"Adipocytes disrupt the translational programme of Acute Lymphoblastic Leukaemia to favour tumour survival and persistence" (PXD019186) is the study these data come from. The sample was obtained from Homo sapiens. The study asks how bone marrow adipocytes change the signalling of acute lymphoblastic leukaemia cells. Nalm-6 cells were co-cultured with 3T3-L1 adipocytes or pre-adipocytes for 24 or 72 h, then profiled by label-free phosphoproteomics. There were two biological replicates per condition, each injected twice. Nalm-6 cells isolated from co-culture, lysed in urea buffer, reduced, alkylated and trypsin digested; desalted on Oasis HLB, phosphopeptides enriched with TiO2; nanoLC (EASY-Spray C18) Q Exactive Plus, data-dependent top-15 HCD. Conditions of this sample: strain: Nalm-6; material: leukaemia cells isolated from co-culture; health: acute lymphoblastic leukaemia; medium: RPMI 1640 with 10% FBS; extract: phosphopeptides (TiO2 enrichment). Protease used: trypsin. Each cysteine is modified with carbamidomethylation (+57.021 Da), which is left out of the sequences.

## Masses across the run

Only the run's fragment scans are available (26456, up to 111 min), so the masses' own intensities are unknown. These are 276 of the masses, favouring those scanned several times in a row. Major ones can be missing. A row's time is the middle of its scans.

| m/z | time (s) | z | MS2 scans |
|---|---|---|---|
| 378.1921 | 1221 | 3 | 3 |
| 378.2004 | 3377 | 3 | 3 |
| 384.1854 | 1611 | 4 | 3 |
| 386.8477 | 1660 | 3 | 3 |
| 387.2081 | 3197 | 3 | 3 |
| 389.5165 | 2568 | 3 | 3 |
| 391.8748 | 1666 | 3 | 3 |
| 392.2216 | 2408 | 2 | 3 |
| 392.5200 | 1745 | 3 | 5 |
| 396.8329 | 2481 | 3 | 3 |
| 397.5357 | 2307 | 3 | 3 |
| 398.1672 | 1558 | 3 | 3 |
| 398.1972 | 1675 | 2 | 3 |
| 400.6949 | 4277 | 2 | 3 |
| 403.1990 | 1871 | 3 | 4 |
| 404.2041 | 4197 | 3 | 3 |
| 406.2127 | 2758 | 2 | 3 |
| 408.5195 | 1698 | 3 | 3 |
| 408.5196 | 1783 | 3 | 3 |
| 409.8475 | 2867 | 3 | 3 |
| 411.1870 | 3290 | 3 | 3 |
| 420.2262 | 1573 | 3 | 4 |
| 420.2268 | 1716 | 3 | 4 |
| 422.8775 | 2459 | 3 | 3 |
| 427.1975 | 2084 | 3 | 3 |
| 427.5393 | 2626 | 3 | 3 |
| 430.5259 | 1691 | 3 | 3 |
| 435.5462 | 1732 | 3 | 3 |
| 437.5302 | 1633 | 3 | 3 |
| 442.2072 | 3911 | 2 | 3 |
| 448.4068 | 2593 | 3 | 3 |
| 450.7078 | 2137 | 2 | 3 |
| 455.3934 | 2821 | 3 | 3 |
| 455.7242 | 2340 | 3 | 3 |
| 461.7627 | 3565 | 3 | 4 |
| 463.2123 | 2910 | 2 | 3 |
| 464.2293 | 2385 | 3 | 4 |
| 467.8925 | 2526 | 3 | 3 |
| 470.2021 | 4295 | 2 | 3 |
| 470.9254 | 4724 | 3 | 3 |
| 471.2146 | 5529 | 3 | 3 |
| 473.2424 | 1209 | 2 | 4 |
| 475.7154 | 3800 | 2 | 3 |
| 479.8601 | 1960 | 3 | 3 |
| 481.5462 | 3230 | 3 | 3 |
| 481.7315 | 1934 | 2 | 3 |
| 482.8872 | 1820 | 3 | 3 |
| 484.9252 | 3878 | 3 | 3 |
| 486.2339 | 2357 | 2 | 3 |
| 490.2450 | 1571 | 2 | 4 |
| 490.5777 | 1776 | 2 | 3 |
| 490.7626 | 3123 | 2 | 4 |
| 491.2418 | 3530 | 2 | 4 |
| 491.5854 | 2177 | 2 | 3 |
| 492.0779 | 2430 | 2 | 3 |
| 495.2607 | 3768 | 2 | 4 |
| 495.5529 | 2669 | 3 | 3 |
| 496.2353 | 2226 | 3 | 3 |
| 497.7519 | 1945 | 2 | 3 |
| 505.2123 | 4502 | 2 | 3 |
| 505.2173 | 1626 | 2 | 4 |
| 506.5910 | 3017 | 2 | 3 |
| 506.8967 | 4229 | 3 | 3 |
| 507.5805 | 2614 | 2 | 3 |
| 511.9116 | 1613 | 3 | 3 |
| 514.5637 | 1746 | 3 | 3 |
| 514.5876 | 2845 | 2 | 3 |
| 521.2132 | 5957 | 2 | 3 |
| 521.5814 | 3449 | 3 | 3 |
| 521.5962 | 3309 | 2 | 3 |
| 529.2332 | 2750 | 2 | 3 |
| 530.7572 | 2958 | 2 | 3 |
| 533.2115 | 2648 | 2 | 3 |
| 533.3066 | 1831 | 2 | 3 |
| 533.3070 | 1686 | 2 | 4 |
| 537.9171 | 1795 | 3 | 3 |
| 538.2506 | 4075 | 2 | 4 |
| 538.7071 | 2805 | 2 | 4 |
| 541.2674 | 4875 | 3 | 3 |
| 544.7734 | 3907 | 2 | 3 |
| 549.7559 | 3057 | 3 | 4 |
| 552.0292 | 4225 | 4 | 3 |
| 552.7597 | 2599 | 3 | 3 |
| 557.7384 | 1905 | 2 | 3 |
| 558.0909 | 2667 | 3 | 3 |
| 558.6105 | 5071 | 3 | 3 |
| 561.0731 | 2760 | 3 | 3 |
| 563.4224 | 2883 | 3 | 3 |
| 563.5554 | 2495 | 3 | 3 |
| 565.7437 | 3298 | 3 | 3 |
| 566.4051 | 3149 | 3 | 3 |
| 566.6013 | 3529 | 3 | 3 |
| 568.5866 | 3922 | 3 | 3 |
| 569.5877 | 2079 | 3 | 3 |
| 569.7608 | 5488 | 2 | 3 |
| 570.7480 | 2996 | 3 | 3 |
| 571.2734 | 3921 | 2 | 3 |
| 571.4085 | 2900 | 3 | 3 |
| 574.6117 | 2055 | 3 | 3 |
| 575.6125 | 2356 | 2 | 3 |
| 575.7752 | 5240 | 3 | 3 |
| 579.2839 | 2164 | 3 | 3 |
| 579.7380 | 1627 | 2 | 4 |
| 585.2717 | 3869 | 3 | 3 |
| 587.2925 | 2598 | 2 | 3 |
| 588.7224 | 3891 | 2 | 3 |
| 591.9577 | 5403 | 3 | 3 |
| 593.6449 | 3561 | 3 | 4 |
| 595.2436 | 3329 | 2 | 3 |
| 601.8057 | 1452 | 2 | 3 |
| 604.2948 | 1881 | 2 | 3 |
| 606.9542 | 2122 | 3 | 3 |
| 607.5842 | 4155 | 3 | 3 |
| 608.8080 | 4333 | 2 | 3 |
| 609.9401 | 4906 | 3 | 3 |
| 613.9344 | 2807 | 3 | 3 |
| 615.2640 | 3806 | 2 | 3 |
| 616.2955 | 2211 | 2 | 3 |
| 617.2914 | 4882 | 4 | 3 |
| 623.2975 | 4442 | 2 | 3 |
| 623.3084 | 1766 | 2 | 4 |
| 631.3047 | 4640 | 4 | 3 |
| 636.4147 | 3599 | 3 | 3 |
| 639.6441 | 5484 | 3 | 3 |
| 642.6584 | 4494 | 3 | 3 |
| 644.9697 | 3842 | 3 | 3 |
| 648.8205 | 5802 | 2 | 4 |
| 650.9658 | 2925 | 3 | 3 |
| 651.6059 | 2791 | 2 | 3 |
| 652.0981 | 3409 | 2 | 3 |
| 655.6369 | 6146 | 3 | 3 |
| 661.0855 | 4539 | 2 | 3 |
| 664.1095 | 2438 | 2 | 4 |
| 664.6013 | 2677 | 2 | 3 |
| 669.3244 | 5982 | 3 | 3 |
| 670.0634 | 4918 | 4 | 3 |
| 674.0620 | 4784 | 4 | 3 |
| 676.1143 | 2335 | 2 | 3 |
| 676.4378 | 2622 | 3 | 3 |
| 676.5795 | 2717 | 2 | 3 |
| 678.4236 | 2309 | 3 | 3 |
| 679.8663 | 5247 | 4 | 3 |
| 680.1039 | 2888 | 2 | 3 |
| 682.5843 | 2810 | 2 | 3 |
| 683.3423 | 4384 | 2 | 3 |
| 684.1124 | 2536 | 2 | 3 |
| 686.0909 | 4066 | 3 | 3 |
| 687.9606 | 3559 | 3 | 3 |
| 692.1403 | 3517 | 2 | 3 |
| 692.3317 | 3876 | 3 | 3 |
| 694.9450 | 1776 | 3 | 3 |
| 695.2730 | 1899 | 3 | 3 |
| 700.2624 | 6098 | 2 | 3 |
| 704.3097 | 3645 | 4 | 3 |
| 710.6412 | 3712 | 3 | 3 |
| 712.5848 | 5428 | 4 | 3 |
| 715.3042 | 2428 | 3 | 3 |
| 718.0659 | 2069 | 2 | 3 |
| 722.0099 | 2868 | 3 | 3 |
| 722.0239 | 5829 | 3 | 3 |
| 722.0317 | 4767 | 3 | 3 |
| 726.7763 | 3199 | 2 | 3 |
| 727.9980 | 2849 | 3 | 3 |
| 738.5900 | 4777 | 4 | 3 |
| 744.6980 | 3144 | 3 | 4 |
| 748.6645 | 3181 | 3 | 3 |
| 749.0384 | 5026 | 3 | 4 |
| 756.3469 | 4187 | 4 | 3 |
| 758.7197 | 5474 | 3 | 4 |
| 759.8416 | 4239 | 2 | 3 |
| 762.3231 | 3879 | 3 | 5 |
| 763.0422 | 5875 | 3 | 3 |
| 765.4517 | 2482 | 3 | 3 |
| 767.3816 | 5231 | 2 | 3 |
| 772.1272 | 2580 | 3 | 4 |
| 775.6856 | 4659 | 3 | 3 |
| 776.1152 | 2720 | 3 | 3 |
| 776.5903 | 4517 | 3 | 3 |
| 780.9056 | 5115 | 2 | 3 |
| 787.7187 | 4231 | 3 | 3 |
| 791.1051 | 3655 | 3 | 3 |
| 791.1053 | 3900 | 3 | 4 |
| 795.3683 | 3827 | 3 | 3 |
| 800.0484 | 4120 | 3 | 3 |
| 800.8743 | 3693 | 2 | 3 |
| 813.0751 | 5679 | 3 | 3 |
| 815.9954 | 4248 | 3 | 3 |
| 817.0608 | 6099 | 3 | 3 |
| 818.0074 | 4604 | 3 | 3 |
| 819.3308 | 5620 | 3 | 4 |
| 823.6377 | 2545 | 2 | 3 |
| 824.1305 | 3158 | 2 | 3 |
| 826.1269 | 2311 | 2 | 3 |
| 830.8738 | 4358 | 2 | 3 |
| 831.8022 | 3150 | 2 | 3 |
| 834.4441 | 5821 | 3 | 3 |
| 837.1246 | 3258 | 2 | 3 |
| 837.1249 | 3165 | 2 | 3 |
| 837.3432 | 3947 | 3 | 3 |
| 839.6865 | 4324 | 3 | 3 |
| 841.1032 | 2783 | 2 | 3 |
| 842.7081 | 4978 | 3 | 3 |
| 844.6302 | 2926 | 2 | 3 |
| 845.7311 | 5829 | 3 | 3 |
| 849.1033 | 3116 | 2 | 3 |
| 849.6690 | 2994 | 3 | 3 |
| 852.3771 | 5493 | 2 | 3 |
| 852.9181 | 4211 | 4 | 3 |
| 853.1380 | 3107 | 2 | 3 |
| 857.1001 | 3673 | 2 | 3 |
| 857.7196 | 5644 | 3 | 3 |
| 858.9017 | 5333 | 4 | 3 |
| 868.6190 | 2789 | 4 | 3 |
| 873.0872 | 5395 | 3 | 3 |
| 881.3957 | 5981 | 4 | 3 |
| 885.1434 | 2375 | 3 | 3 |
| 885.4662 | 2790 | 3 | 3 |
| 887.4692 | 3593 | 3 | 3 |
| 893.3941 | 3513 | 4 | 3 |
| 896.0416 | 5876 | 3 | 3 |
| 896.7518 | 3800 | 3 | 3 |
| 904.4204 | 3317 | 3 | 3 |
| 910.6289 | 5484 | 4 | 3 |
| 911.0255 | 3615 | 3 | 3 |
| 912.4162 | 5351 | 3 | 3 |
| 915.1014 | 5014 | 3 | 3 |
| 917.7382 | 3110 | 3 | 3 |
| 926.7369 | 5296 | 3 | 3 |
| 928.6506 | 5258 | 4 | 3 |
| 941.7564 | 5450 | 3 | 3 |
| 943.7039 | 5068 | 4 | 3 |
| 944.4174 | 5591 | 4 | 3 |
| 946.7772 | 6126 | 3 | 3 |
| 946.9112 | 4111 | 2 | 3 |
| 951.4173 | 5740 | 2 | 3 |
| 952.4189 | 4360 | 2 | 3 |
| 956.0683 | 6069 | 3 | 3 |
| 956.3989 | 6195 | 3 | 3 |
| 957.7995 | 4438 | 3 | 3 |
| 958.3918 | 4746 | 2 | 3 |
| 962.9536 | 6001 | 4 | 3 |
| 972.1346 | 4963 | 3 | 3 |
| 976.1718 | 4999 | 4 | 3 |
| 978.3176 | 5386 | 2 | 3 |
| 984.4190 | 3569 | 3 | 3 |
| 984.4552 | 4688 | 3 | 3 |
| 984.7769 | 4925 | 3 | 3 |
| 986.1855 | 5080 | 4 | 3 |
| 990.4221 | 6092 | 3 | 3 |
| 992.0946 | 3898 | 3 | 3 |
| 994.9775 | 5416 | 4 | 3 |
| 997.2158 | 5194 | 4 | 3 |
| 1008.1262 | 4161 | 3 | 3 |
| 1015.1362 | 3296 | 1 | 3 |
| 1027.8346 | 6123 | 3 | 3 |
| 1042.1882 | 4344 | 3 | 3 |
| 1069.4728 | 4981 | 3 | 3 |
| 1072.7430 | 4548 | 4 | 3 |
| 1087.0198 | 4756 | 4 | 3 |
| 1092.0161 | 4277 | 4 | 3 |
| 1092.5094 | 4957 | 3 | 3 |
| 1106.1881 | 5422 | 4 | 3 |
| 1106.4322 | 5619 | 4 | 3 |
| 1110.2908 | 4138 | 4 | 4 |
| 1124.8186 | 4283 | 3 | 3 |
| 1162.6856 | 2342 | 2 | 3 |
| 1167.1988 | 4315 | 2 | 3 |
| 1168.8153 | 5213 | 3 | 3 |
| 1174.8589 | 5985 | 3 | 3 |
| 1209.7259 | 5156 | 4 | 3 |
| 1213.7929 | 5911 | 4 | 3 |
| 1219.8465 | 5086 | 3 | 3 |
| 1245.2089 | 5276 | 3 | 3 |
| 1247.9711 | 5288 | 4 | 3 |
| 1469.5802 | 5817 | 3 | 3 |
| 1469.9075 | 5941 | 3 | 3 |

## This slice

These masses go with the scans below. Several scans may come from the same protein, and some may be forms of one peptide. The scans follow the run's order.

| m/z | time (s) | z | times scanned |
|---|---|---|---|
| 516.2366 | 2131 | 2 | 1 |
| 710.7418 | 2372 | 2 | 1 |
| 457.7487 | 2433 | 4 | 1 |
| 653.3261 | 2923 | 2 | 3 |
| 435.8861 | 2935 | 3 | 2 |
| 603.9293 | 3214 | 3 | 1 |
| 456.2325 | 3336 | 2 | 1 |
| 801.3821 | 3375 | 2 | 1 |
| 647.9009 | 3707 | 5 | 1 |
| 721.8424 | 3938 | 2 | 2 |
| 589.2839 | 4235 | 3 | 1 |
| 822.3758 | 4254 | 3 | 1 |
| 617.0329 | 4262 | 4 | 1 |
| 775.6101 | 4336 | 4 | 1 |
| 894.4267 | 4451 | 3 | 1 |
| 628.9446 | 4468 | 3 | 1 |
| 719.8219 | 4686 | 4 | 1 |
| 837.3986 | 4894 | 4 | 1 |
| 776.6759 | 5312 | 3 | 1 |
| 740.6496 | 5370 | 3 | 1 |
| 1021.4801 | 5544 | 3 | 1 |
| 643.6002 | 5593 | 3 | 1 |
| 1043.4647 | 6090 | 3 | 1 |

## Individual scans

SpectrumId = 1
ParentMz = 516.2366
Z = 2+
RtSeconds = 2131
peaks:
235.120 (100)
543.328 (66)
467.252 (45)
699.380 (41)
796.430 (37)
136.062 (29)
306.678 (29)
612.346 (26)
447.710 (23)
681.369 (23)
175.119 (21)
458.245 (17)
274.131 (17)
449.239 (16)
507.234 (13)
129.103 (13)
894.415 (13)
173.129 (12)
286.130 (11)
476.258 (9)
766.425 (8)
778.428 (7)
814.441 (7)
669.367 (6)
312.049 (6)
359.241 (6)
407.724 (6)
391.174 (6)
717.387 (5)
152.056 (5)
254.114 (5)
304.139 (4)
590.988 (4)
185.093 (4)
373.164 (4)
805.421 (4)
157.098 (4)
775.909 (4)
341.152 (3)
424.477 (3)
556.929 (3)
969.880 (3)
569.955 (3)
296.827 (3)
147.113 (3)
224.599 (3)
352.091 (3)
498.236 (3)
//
Match: HPSS[Phospho]PSALR
Certainty: 99%
Protein: Vinexin (SORBS3, O60504)
Annotation:
b2	235.120
y5	543.328
precursor-H3PO4++	467.252
y7-H3PO4	699.380
y8-H3PO4	796.430
y6-H3PO4++	306.678
y6-H3PO4	612.346
y8++	447.710
y1	175.119
precursor-H2O++	507.234
y8	894.415
y3	359.241
b4-H3PO4	391.174
b3-H2O	304.139
internal-PS	185.093
internal-PS-CO	157.098
internal-PSS[Phospho]	352.091

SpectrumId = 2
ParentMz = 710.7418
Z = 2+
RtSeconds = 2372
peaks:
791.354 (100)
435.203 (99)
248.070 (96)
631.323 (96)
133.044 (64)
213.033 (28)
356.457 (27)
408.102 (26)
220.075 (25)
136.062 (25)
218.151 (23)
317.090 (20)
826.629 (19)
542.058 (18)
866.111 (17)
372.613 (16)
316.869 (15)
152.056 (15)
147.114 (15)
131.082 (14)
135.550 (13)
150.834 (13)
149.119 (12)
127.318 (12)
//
Match: SCS[Phospho]AS[Phospho]CVPHGAK
Certainty: 80%
Also possible: S[Phospho]CSAS[Phospho]CVPHGAK (5%)
The site of the modification is ambiguous.
Protein: Tyrosine-protein kinase ABL1 (ABL1, P00519)
Annotation (first sequence):
b2	248.070
immonium C(cam)	133.044
a2	220.075
y2	218.151
b3-H3PO4	317.090
y1	147.114

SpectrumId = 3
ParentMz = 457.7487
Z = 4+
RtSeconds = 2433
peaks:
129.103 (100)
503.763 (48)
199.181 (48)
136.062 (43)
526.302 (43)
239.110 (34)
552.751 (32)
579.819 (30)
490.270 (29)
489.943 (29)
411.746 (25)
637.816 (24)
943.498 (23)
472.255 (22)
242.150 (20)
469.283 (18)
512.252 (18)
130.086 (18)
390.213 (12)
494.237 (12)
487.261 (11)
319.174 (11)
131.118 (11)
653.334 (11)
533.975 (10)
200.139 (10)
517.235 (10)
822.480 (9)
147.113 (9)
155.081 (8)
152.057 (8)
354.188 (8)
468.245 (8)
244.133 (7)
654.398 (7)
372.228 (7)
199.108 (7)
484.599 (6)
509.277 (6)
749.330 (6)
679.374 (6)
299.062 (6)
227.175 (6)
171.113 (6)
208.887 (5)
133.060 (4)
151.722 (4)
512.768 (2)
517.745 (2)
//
Match: ILQAKPTSS[Phospho]PAKGPPQK
Certainty: 60%
Also possible: ILQAKPTS[Phospho]SPAKGPPQK (25%); ILQAKPT[Phospho]SSPAKGPPQK (15%)
The site of the modification is ambiguous.
Protein: Treacle protein (TCOF1, Q13428)
Annotation (first sequence):
y1-H2O	129.103
b9++	503.763
a2	199.181
y5	526.302
y8++	411.746
y12++	637.816
y4	469.283
y1-NH3	130.086
y8	822.480
y1	147.113
y13+++	468.245
y6	654.398
y3	372.228
y5-NH3	509.277
b2	227.175

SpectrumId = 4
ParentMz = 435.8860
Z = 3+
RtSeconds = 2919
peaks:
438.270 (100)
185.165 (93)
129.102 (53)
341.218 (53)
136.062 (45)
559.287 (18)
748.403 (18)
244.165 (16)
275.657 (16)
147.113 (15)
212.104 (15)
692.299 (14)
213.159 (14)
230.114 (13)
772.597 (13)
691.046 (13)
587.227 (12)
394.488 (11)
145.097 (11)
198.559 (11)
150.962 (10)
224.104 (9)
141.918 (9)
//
Match: LVGATATSS[Phospho]PPPK
Certainty: 65%
Also possible: LVGATATS[Phospho]SPPPK (30%)
The site of the modification is ambiguous.
Protein: UAP56-interacting factor (FYTTD1, Q96QD9)
Annotation (first sequence):
y4	438.270
a2	185.165
y1-H2O	129.102
b4	341.218
y2	244.165
y1	147.113
internal-GAT-H2O	212.104
y6	692.299
b2	213.159
internal-GAT	230.114

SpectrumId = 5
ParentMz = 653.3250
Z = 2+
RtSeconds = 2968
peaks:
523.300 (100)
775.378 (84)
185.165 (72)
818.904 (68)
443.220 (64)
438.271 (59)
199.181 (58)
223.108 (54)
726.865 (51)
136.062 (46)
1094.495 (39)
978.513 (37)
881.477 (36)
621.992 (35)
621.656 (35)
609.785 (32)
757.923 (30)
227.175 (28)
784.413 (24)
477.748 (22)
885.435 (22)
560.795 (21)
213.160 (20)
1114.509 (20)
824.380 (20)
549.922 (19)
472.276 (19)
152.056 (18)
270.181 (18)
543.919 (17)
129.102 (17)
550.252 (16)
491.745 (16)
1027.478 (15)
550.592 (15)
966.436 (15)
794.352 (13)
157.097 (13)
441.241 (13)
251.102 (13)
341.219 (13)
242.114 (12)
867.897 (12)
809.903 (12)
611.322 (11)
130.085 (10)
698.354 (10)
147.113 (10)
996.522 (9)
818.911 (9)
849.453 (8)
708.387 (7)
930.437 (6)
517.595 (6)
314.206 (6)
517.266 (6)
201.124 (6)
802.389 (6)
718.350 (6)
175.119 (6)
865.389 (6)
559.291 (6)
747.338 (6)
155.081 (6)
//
Match: LVGAT[Phospho]ATSSPPPK
Certainty: 80%
Protein: UAP56-interacting factor (FYTTD1, Q96QD9), if the peptide is right
Annotation:
a2	185.165
y4	438.271
y8	784.413
b2	213.160
b3	270.181
y1-H2O	129.102
b4	341.219
y1-NH3	130.085
y1	147.113

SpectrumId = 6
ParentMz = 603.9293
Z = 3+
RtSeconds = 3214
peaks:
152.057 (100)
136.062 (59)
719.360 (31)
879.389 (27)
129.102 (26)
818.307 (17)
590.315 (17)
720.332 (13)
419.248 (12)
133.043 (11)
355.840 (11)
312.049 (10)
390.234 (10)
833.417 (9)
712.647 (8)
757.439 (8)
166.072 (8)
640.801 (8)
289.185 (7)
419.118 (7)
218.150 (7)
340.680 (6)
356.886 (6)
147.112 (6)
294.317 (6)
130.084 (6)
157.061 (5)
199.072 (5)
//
Match: KYSAS[Phospho]SGGLCEEATAAK
Certainty: 35%
Also possible: KYSASS[Phospho]GGLCEEATAAK (30%); KYS[Phospho]ASSGGLCEEATAAK (30%)
The site of the modification is ambiguous.
Protein: Mediator of RNA polymerase II transcription subunit 13 (MED13, Q9UHV7)
Annotation (first sequence):
y7	719.360
y8	879.389
y1-H2O	129.102
b8	818.307
y6	590.315
b8-H3PO4	720.332
immonium C(cam)	133.043
y4	390.234
b9-H3PO4	833.417
y3	289.185
y2	218.150
y1	147.112

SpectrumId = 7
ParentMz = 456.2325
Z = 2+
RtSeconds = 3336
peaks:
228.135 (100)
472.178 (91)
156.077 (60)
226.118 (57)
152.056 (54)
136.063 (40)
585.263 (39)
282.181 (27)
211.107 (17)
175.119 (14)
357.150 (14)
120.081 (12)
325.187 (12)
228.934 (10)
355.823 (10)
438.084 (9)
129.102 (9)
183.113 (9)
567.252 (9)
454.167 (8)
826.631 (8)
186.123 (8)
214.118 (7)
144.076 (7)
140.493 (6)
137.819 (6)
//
Match: unidentified

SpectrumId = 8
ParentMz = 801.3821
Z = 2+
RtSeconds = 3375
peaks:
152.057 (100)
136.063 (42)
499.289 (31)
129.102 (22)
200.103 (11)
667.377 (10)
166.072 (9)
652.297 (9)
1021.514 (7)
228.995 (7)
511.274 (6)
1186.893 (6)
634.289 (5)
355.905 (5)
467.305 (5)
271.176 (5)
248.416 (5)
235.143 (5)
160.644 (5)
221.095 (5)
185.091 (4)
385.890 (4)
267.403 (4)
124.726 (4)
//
Match: AGAVPSS[Phospho]PSTPAPPSAK
Certainty: 70%
Also possible: AGAVPSSPST[Phospho]PAPPSAK (10%); AGAVPSSPS[Phospho]TPAPPSAK (5%)
The site of the modification is ambiguous.
Protein: CLOCK-interacting pacemaker (CIPC, Q9C0C6)
Annotation (first sequence):
y5	499.289
y1-H2O	129.102
b3	200.103
y7	667.377
y13++	652.297
y11-H3PO4	1021.514
y11-H3PO4++	511.274

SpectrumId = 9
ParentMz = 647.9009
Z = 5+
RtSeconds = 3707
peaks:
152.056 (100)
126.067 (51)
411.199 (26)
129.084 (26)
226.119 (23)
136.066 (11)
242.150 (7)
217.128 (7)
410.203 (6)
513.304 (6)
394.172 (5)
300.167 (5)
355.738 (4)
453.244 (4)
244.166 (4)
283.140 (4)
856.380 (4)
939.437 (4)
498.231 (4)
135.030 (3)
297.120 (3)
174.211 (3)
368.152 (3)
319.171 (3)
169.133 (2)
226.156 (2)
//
Match: unassigned

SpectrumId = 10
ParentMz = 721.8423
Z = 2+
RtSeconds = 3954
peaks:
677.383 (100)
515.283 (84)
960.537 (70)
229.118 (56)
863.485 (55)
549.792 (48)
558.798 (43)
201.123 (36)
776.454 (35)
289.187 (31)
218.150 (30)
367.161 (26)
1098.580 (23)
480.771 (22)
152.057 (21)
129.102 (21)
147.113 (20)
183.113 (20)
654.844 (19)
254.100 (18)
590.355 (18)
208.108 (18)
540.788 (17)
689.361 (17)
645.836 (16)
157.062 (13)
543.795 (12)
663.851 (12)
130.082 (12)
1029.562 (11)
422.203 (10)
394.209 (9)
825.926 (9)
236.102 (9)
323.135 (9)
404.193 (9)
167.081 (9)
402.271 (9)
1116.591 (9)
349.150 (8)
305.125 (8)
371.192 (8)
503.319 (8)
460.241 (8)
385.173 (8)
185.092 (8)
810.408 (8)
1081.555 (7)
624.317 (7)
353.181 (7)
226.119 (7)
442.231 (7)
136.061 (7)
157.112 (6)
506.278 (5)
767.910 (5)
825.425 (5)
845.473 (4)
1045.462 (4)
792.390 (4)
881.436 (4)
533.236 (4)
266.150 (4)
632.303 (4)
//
Match: LDSS[Phospho]PSVSSTLAAK
Certainty: 98%
Protein: Treacle protein (TCOF1, Q13428)
Annotation:
y7	677.383
y11-H3PO4++	515.283
y10	960.537
b2	229.118
y9	863.485
y12-H3PO4++	558.798
a2	201.123
y8	776.454
y3	289.187
y2	218.150
y10++	480.771
y1-H2O	129.102
y1	147.113
y6	590.355
y11-H3PO4	1029.562
internal-PS-H2O	167.081
y4	402.271
y12-H3PO4	1116.591
internal-PSVS	371.192
y5	503.319
b4-H3PO4	385.173
internal-PS	185.092
y9-H2O	845.473

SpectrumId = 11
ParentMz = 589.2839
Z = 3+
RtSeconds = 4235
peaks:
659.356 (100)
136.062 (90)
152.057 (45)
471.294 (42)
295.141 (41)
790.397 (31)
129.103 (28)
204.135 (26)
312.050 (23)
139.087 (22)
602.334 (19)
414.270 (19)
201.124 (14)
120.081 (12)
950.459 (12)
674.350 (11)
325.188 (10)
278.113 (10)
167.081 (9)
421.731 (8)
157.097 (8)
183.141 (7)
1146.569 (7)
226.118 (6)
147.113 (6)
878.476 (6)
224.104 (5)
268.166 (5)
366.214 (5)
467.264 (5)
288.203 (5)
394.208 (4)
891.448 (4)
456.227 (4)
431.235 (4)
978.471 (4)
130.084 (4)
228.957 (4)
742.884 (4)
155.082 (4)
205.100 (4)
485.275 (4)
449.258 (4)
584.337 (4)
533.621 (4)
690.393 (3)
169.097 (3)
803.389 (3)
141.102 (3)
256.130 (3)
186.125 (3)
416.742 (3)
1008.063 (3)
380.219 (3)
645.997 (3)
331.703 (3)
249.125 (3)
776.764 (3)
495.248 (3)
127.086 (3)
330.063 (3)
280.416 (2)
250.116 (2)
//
Match: S[Phospho]PQVKPASTMGMGPLGK
Certainty: 99%
Protein: Treacle protein (TCOF1, Q13428)
Annotation:
y7	659.356
y5	471.294
b3-H3PO4	295.141
y8	790.397
y1-H2O	129.103
y2	204.135
y6	602.334
y4	414.270
internal-PQV	325.188
b2-H3PO4	167.081
y12	1146.569
internal-PQ	226.118
y1	147.113
b9-H3PO4	878.476
internal-GPL	268.166
b4-H3PO4	394.208
y9	891.448
y10	978.471
y15-NH3++	742.884
internal-GP	155.082
y16+++	533.621
b7-H3PO4	690.393
internal-PA	169.097
internal-PA-CO	141.102
internal-PAS	256.130
y2-H2O	186.125
internal-GP-CO	127.086

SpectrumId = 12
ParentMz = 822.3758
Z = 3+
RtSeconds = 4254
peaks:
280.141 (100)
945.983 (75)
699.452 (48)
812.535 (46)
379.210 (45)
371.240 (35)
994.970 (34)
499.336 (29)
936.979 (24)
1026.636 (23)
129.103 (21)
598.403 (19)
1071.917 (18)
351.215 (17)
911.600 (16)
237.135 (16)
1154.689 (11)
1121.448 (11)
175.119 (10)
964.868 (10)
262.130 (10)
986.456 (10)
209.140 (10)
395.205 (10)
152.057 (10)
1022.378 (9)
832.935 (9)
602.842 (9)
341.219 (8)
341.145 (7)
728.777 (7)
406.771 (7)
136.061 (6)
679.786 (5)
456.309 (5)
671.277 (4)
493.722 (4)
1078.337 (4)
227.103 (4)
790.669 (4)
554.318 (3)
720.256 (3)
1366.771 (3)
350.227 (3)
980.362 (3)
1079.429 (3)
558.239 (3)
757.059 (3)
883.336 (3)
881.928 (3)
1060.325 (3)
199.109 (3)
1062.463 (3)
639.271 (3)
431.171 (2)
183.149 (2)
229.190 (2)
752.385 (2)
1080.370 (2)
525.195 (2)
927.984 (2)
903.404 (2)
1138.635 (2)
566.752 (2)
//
Match: AAHVPENS[Phospho]DT[Phospho]EQDVLTVKPVR
Certainty: 99%
Protein: Zinc finger protein 106 (ZNF106, Q9H2Y7)
Annotation:
b3	280.141
y6	699.452
y7	812.535
b4	379.210
y3	371.240
y17-H3PO4++	994.970
y4	499.336
y9	1026.636
y5	598.403
a4	351.215
y8	911.600
internal-HV	237.135
y10	1154.689
y1	175.119
b3-H2O	262.130
internal-HV-CO	209.140
y6-H2O++	341.219
internal-PEN	341.145
b13-H3PO4++	728.777
y7++	406.771
y8++	456.309
internal-PE	227.103
b12++	720.256
y12-H3PO4	1366.771
y6++	350.227
y15-H3PO4++	881.928
internal-PE-CO	199.109
b9-H3PO4	903.404

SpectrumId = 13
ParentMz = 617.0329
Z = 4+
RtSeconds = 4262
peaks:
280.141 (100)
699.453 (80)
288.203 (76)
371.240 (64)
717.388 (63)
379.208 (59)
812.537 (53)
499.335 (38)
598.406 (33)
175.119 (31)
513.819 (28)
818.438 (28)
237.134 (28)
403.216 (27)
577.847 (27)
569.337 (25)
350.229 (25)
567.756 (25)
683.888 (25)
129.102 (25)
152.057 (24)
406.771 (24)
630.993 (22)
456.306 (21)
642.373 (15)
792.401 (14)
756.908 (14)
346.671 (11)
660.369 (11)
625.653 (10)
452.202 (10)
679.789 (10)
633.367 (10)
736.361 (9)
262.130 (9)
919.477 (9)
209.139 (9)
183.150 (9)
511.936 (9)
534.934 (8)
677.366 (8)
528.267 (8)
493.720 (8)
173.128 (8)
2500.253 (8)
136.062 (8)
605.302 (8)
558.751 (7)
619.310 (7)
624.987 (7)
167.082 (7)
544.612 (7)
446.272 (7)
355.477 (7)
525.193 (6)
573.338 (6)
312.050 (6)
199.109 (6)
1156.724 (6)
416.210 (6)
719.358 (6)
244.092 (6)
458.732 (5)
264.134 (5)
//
Same neutral mass as scan 12, in a different charge state and at about the same time. The peaks in common include that scan's y3, y4, y5, y6, y6++, y7, y7++ and y8++.
Match: AAHVPENS[Phospho]DT[Phospho]EQDVLTVKPVR
Certainty: 99%
Protein: Zinc finger protein 106 (ZNF106, Q9H2Y7)
Annotation:
b3	280.141
y6	699.453
y3	371.240
b4	379.208
y7	812.537
y4	499.335
y5	598.406
y1	175.119
y9++	513.819
internal-HV	237.134
y10++	577.847
y10-NH3++	569.337
y6++	350.229
y12-H3PO4++	683.888
y7++	406.771
y8++	456.306
y11++	642.373
b9-H3PO4++	452.202
y11-H2O++	633.367
b3-H2O	262.130
internal-HV-CO	209.139
b6	605.302
internal-EN	244.092

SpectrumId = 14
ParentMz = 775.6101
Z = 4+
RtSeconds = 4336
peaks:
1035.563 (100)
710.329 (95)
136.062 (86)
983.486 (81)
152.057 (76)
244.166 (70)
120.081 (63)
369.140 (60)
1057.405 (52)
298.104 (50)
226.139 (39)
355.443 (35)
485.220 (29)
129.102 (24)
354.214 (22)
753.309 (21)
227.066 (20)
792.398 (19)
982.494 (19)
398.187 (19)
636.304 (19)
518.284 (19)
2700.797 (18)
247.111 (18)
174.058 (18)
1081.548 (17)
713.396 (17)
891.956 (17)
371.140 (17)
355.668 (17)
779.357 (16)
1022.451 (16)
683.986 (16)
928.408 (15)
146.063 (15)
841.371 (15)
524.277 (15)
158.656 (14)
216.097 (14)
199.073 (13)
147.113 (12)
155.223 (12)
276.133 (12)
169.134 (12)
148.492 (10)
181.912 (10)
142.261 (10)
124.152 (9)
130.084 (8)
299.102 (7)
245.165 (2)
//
Match: M[Oxidation]IHSPQMSQFQSLTHQS[Phospho]PPQQNVQPK
Certainty: 65%
Also possible: M[Oxidation]IHSPQMSQFQS[Phospho]LTHQSPPQQNVQPK (10%); M[Oxidation]IHSPQMSQFQSLT[Phospho]HQSPPQQNVQPK (5%)
The site of the modification is ambiguous.
Protein: Bromodomain-containing protein 4 (BRD4, O60885)
Annotation (first sequence):
y9	1035.563
b6	710.329
y2	244.166
immonium F	120.081
b4	485.220
y1-H2O	129.102
y3-H2O	354.214
b3	398.187
y9++	518.284
y6	713.396
b6++	355.668
b8	928.408
b7	841.371
y1	147.113
y1-NH3	130.084

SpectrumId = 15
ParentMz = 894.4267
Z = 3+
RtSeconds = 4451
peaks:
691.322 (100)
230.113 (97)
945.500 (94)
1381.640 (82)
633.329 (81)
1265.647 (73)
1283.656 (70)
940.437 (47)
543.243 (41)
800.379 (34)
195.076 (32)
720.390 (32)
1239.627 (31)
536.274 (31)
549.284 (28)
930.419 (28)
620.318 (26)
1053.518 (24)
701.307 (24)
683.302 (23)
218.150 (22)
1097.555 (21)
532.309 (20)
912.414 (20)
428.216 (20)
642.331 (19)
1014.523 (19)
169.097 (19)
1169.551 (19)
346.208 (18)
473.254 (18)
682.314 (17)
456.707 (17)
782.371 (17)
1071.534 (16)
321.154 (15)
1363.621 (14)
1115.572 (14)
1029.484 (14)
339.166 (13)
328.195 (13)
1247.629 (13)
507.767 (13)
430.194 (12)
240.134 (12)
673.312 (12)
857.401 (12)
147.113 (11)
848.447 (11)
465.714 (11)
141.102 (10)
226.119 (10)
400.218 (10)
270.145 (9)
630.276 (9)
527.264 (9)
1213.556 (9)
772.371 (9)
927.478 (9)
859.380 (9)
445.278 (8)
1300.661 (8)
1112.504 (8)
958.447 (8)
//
Match: TQPSSGVDSAVGTLPATS[Phospho]PQSTSVQAK
Certainty: 99%
Protein: Treacle protein (TCOF1, Q13428)
Annotation:
y13++	691.322
b2	230.113
y9	945.500
y13	1381.640
y13-H3PO4	1283.656
internal-PSSGVD	543.243
y7	720.390
b10	930.419
y21-H2O++	1053.518
y2	218.150
y5	532.309
b10-H2O	912.414
internal-PSSGV	428.216
y13-H3PO4++	642.331
y10-H3PO4	1014.523
internal-PA	169.097
b13-H2O	1169.551
y3	346.208
y9++	473.254
y13-H2O++	682.314
y13-H2O	1363.621
y11-H3PO4	1115.572
b11	1029.484
y10-H3PO4++	507.767
y1	147.113
y8	848.447
internal-PA-CO	141.102
internal-QP	226.119
internal-PAT	270.145
y11	1213.556
b9	859.380
y4	445.278
y10	1112.504

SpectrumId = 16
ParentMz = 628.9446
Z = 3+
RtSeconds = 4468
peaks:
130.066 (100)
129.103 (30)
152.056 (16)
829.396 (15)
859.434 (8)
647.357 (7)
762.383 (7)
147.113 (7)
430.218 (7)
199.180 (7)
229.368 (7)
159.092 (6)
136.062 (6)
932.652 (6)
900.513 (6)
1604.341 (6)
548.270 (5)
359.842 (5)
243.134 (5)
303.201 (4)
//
Match: KQEAESWS[Phospho]PDACLGVK
Certainty: 65%
Also possible: KQEAES[Phospho]WSPDACLGVK (25%)
The site of the modification is ambiguous.
Protein: Rab5 GDP/GTP exchange factor (RABGEF1, Q9UJ41)
Annotation (first sequence):
y1-H2O	129.103
y8	859.434
y6	647.357
y7	762.383
y1	147.113
y8++	430.218
immonium W	159.092
y3	303.201

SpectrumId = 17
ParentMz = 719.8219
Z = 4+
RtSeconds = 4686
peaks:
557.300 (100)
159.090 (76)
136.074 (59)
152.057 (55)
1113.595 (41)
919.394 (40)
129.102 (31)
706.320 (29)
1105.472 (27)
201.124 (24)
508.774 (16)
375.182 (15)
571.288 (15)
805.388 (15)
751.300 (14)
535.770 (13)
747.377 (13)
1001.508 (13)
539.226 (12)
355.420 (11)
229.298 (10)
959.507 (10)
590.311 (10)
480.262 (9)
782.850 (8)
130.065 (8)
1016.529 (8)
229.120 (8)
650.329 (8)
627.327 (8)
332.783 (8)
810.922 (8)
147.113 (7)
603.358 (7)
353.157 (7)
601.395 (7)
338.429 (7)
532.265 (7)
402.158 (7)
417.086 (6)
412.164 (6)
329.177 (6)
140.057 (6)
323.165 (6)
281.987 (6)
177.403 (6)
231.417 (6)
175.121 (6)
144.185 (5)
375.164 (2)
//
Match: DASQHPDPAWY[Phospho]QTWPGPGSKPSASTK
Certainty: 80%
Also possible: DASQHPDPAWYQT[Phospho]WPGPGSKPSASTK (5%)
The site of the modification is ambiguous.
Protein: Vinexin (SORBS3, O60504)
Annotation (first sequence):
y12++	557.300
immonium W	159.090
immonium Y	136.074
y12	1113.595
b9	919.394
y1-H2O	129.102
b10	1105.472
y11++	508.774
b7	751.300
b5	539.226
y10	959.507
y6	590.311
y10++	480.262
y11	1016.529
y13++	650.329
y1	147.113
internal-SQH	353.157
b4	402.158

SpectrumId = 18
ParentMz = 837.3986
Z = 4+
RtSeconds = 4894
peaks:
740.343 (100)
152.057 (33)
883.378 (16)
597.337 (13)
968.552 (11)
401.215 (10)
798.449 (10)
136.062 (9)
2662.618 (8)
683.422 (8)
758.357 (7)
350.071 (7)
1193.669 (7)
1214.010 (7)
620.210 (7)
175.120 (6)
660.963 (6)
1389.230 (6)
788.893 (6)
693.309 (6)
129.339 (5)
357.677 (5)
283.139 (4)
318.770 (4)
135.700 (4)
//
Match: [Gln->pyro-Glu]-QRQPPGTQQSHSS[Phospho]PGEITSSPQGLDNPALLR
Certainty: 35%
Also possible: [Gln->pyro-Glu]-QRQPPGTQQSHS[Phospho]SPGEITSSPQGLDNPALLR (10%); [Gln->pyro-Glu]-QRQPPGTQQS[Phospho]HSSPGEITSSPQGLDNPALLR (5%)
The site of the modification is ambiguous.
Protein: Protein DDI1 homolog 2 (DDI2, Q5TDH0), if the peptide is right
Annotation (first sequence):
b16++	883.378
y11++	597.337
y9	968.552
y7	798.449
y6	683.422
y11	1193.669
y1	175.120
internal-PQG	283.139

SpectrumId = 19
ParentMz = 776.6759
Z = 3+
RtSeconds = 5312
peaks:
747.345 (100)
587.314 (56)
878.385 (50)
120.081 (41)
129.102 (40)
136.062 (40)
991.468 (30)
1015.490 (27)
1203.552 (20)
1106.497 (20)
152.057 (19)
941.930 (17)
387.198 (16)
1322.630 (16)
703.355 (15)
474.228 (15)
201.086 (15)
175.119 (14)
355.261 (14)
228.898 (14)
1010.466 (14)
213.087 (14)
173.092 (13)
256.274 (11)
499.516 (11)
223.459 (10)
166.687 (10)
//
Match: EAFAQRPSS[Phospho]APDLMCLSPDR
Certainty: 55%
Also possible: EAFAQRPS[Phospho]SAPDLMCLSPDR (45%)
The site of the modification is ambiguous.
Protein: M-phase inducer phosphatase 2 (CDC25B, P30305)
Annotation (first sequence):
y6	747.345
y5	587.314
y7	878.385
immonium F	120.081
y8	991.468
y18-H3PO4++	1015.490
y10	1203.552
y9	1106.497
y3	387.198
b6	703.355
y4	474.228
b2	201.086
y1	175.119
internal-PD	213.087
a2	173.092

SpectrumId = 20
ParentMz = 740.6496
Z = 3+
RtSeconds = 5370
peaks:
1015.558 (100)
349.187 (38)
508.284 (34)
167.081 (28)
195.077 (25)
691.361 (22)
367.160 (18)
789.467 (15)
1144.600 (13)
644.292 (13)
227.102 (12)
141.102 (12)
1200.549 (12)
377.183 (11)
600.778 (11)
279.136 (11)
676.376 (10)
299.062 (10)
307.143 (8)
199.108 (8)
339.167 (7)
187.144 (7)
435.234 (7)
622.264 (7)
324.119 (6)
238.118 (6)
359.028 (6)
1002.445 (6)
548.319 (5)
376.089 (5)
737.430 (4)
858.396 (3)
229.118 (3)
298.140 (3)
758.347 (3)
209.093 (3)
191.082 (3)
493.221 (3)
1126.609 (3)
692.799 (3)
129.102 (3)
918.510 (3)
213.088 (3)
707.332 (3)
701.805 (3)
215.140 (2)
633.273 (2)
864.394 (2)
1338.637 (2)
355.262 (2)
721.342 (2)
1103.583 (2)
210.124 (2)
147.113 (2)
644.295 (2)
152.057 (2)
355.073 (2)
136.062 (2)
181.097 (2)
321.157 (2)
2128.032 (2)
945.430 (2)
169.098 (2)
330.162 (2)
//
Match: [Gln->pyro-Glu]-QPS[Phospho]VETLDSPTGSHVEWCK
Certainty: 90%
Also possible: [Gln->pyro-Glu]-QPSVET[Phospho]LDSPTGSHVEWCK (5%)
The site of the modification is ambiguous.
Protein: Phosphatidylinositol-3-phosphate phosphatase MTMR1 (MTMR1, Q13613)
Annotation (first sequence):
y11++	644.292
y10	1200.549
b4-H3PO4	377.183
y10++	600.778
y2	307.143
y4	622.264
y8	1002.445
b3	376.089
y6	858.396
y13++	758.347
b2	209.093
b2-H2O	191.082
y3	493.221
y12-H2O++	692.799
y1-H2O	129.102
y12++	701.805
y15-H2O++	864.394
y5	721.342
y1	147.113
a2	181.097
y7	945.430

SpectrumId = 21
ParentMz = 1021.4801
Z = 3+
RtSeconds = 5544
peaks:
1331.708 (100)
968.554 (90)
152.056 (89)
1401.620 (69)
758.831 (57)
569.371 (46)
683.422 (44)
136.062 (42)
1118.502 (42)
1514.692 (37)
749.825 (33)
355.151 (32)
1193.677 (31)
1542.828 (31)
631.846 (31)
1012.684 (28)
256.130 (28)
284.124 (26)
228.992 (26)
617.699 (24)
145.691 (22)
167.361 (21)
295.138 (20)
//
Match: [Gln->pyro-Glu]-QPPGTQQSHSSPGEITSS[Phospho]PQGLDNPALLR
Certainty: 80%
Also possible: [Gln->pyro-Glu]-QPPGTQQSHSSPGEITS[Phospho]SPQGLDNPALLR (5%)
The site of the modification is ambiguous.
Protein: Protein DDI1 homolog 2 (DDI2, Q5TDH0)
Annotation (first sequence):
y9	968.554
b14	1401.620
y5	569.371
y6	683.422
b11	1118.502
b15	1514.692
y11	1193.677
y12-H3PO4++	631.846
internal-PGT	256.130
internal-PGE	284.124

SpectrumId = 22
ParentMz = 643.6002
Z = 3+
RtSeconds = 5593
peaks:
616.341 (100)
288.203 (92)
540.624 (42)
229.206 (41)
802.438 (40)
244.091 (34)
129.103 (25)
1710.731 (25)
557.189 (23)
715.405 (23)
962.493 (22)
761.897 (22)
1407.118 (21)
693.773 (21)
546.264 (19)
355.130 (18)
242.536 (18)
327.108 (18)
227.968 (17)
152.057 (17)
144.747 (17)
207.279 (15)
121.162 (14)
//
Match: AGDMADAAS[Phospho]PCSVVNDLR
Certainty: 90%
Protein: Thimet oligopeptidase (THOP1, P52888)
Annotation:
y5	616.341
y2	288.203
y7	802.438
b3	244.091
y6	715.405

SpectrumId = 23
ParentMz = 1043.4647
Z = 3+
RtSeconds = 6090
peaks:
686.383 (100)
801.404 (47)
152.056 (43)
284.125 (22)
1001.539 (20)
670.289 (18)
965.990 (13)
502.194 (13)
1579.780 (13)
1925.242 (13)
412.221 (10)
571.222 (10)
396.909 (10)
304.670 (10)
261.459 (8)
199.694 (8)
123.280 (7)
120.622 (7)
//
Match: DPAMSSVTLT[Phospho]PPTS[Phospho]PEEVQTVDPQSVQK
Certainty: 30%
Also possible: DPAMSS[Phospho]VTLTPPTS[Phospho]PEEVQTVDPQSVQK (5%)
The site of the modification is ambiguous.
Protein: Mediator of RNA polymerase II transcription subunit 13 (MED13, Q9UHV7), if the peptide is right
Annotation (first sequence):
y6	686.383
y7	801.404
b3	284.125
y9	1001.539
b7-H2O	670.289
b5	502.194
internal-PQSV	412.221
b6-H2O	571.222

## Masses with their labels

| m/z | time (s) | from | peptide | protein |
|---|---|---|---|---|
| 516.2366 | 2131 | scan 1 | HPSS[Phospho]PSALR | SORBS3 |
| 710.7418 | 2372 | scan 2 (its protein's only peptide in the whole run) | SCS[Phospho]AS[Phospho]CVPHGAK (site uncertain) | ABL1 (rests on one peptide) |
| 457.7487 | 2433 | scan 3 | ILQAKPTSS[Phospho]PAKGPPQK (site uncertain) | TCOF1 |
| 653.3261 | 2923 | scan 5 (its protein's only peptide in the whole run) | LVGAT[Phospho]ATSSPPPK (uncertain) | FYTTD1, if the peptide is right (rests on one peptide) |
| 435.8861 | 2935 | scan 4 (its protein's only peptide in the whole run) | LVGATATSS[Phospho]PPPK (site uncertain) | FYTTD1 (rests on one peptide) |
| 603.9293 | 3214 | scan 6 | KYSAS[Phospho]SGGLCEEATAAK (site uncertain) | MED13 |
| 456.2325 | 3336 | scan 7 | not assigned | - |
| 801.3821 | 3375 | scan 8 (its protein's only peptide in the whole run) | AGAVPSS[Phospho]PSTPAPPSAK (site uncertain) | CIPC (rests on one peptide) |
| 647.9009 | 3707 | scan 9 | not assigned | - |
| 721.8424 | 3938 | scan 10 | LDSS[Phospho]PSVSSTLAAK | TCOF1 |
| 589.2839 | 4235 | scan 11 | S[Phospho]PQVKPASTMGMGPLGK | TCOF1 |
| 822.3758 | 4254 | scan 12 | AAHVPENS[Phospho]DT[Phospho]EQDVLTVKPVR | ZNF106 |
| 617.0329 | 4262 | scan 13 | AAHVPENS[Phospho]DT[Phospho]EQDVLTVKPVR | ZNF106 |
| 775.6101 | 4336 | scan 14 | M[Oxidation]IHSPQMSQFQSLTHQS[Phospho]PPQQNVQPK (site uncertain) | BRD4 |
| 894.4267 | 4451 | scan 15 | TQPSSGVDSAVGTLPATS[Phospho]PQSTSVQAK | TCOF1 |
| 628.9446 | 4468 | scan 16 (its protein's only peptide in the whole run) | KQEAESWS[Phospho]PDACLGVK (site uncertain) | RABGEF1 (rests on one peptide) |
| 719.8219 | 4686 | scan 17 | DASQHPDPAWY[Phospho]QTWPGPGSKPSASTK (site uncertain) | SORBS3 |
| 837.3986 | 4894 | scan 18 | [Gln->pyro-Glu]-QRQPPGTQQSHSS[Phospho]PGEITSSPQGLDNPALLR (only a guess) | DDI2, if the peptide is right |
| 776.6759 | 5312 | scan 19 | EAFAQRPSS[Phospho]APDLMCLSPDR (site uncertain) | CDC25B |
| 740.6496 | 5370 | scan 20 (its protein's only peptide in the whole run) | [Gln->pyro-Glu]-QPS[Phospho]VETLDSPTGSHVEWCK (site uncertain) | MTMR1 (rests on one peptide) |
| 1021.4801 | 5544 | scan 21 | [Gln->pyro-Glu]-QPPGTQQSHSSPGEITSS[Phospho]PQGLDNPALLR (site uncertain) | DDI2 |
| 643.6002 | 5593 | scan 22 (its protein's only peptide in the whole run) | AGDMADAAS[Phospho]PCSVVNDLR | THOP1 (rests on one peptide) |
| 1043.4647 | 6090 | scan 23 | DPAMSSVTLT[Phospho]PPTS[Phospho]PEEVQTVDPQSVQK (only a guess) | MED13, if the peptide is right |

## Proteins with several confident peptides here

- Scans 1 and 17: 2 peptides of Vinexin (SORBS3, O60504). These scans cover residues 68-93 and 542-550 of its 671 residues.
- Scans 3, 10, 11 and 15: 4 peptides of Treacle protein (TCOF1, Q13428). These scans cover residues 503-519, 575-591, 1094-1120 and 1225-1238 of its 1488 residues.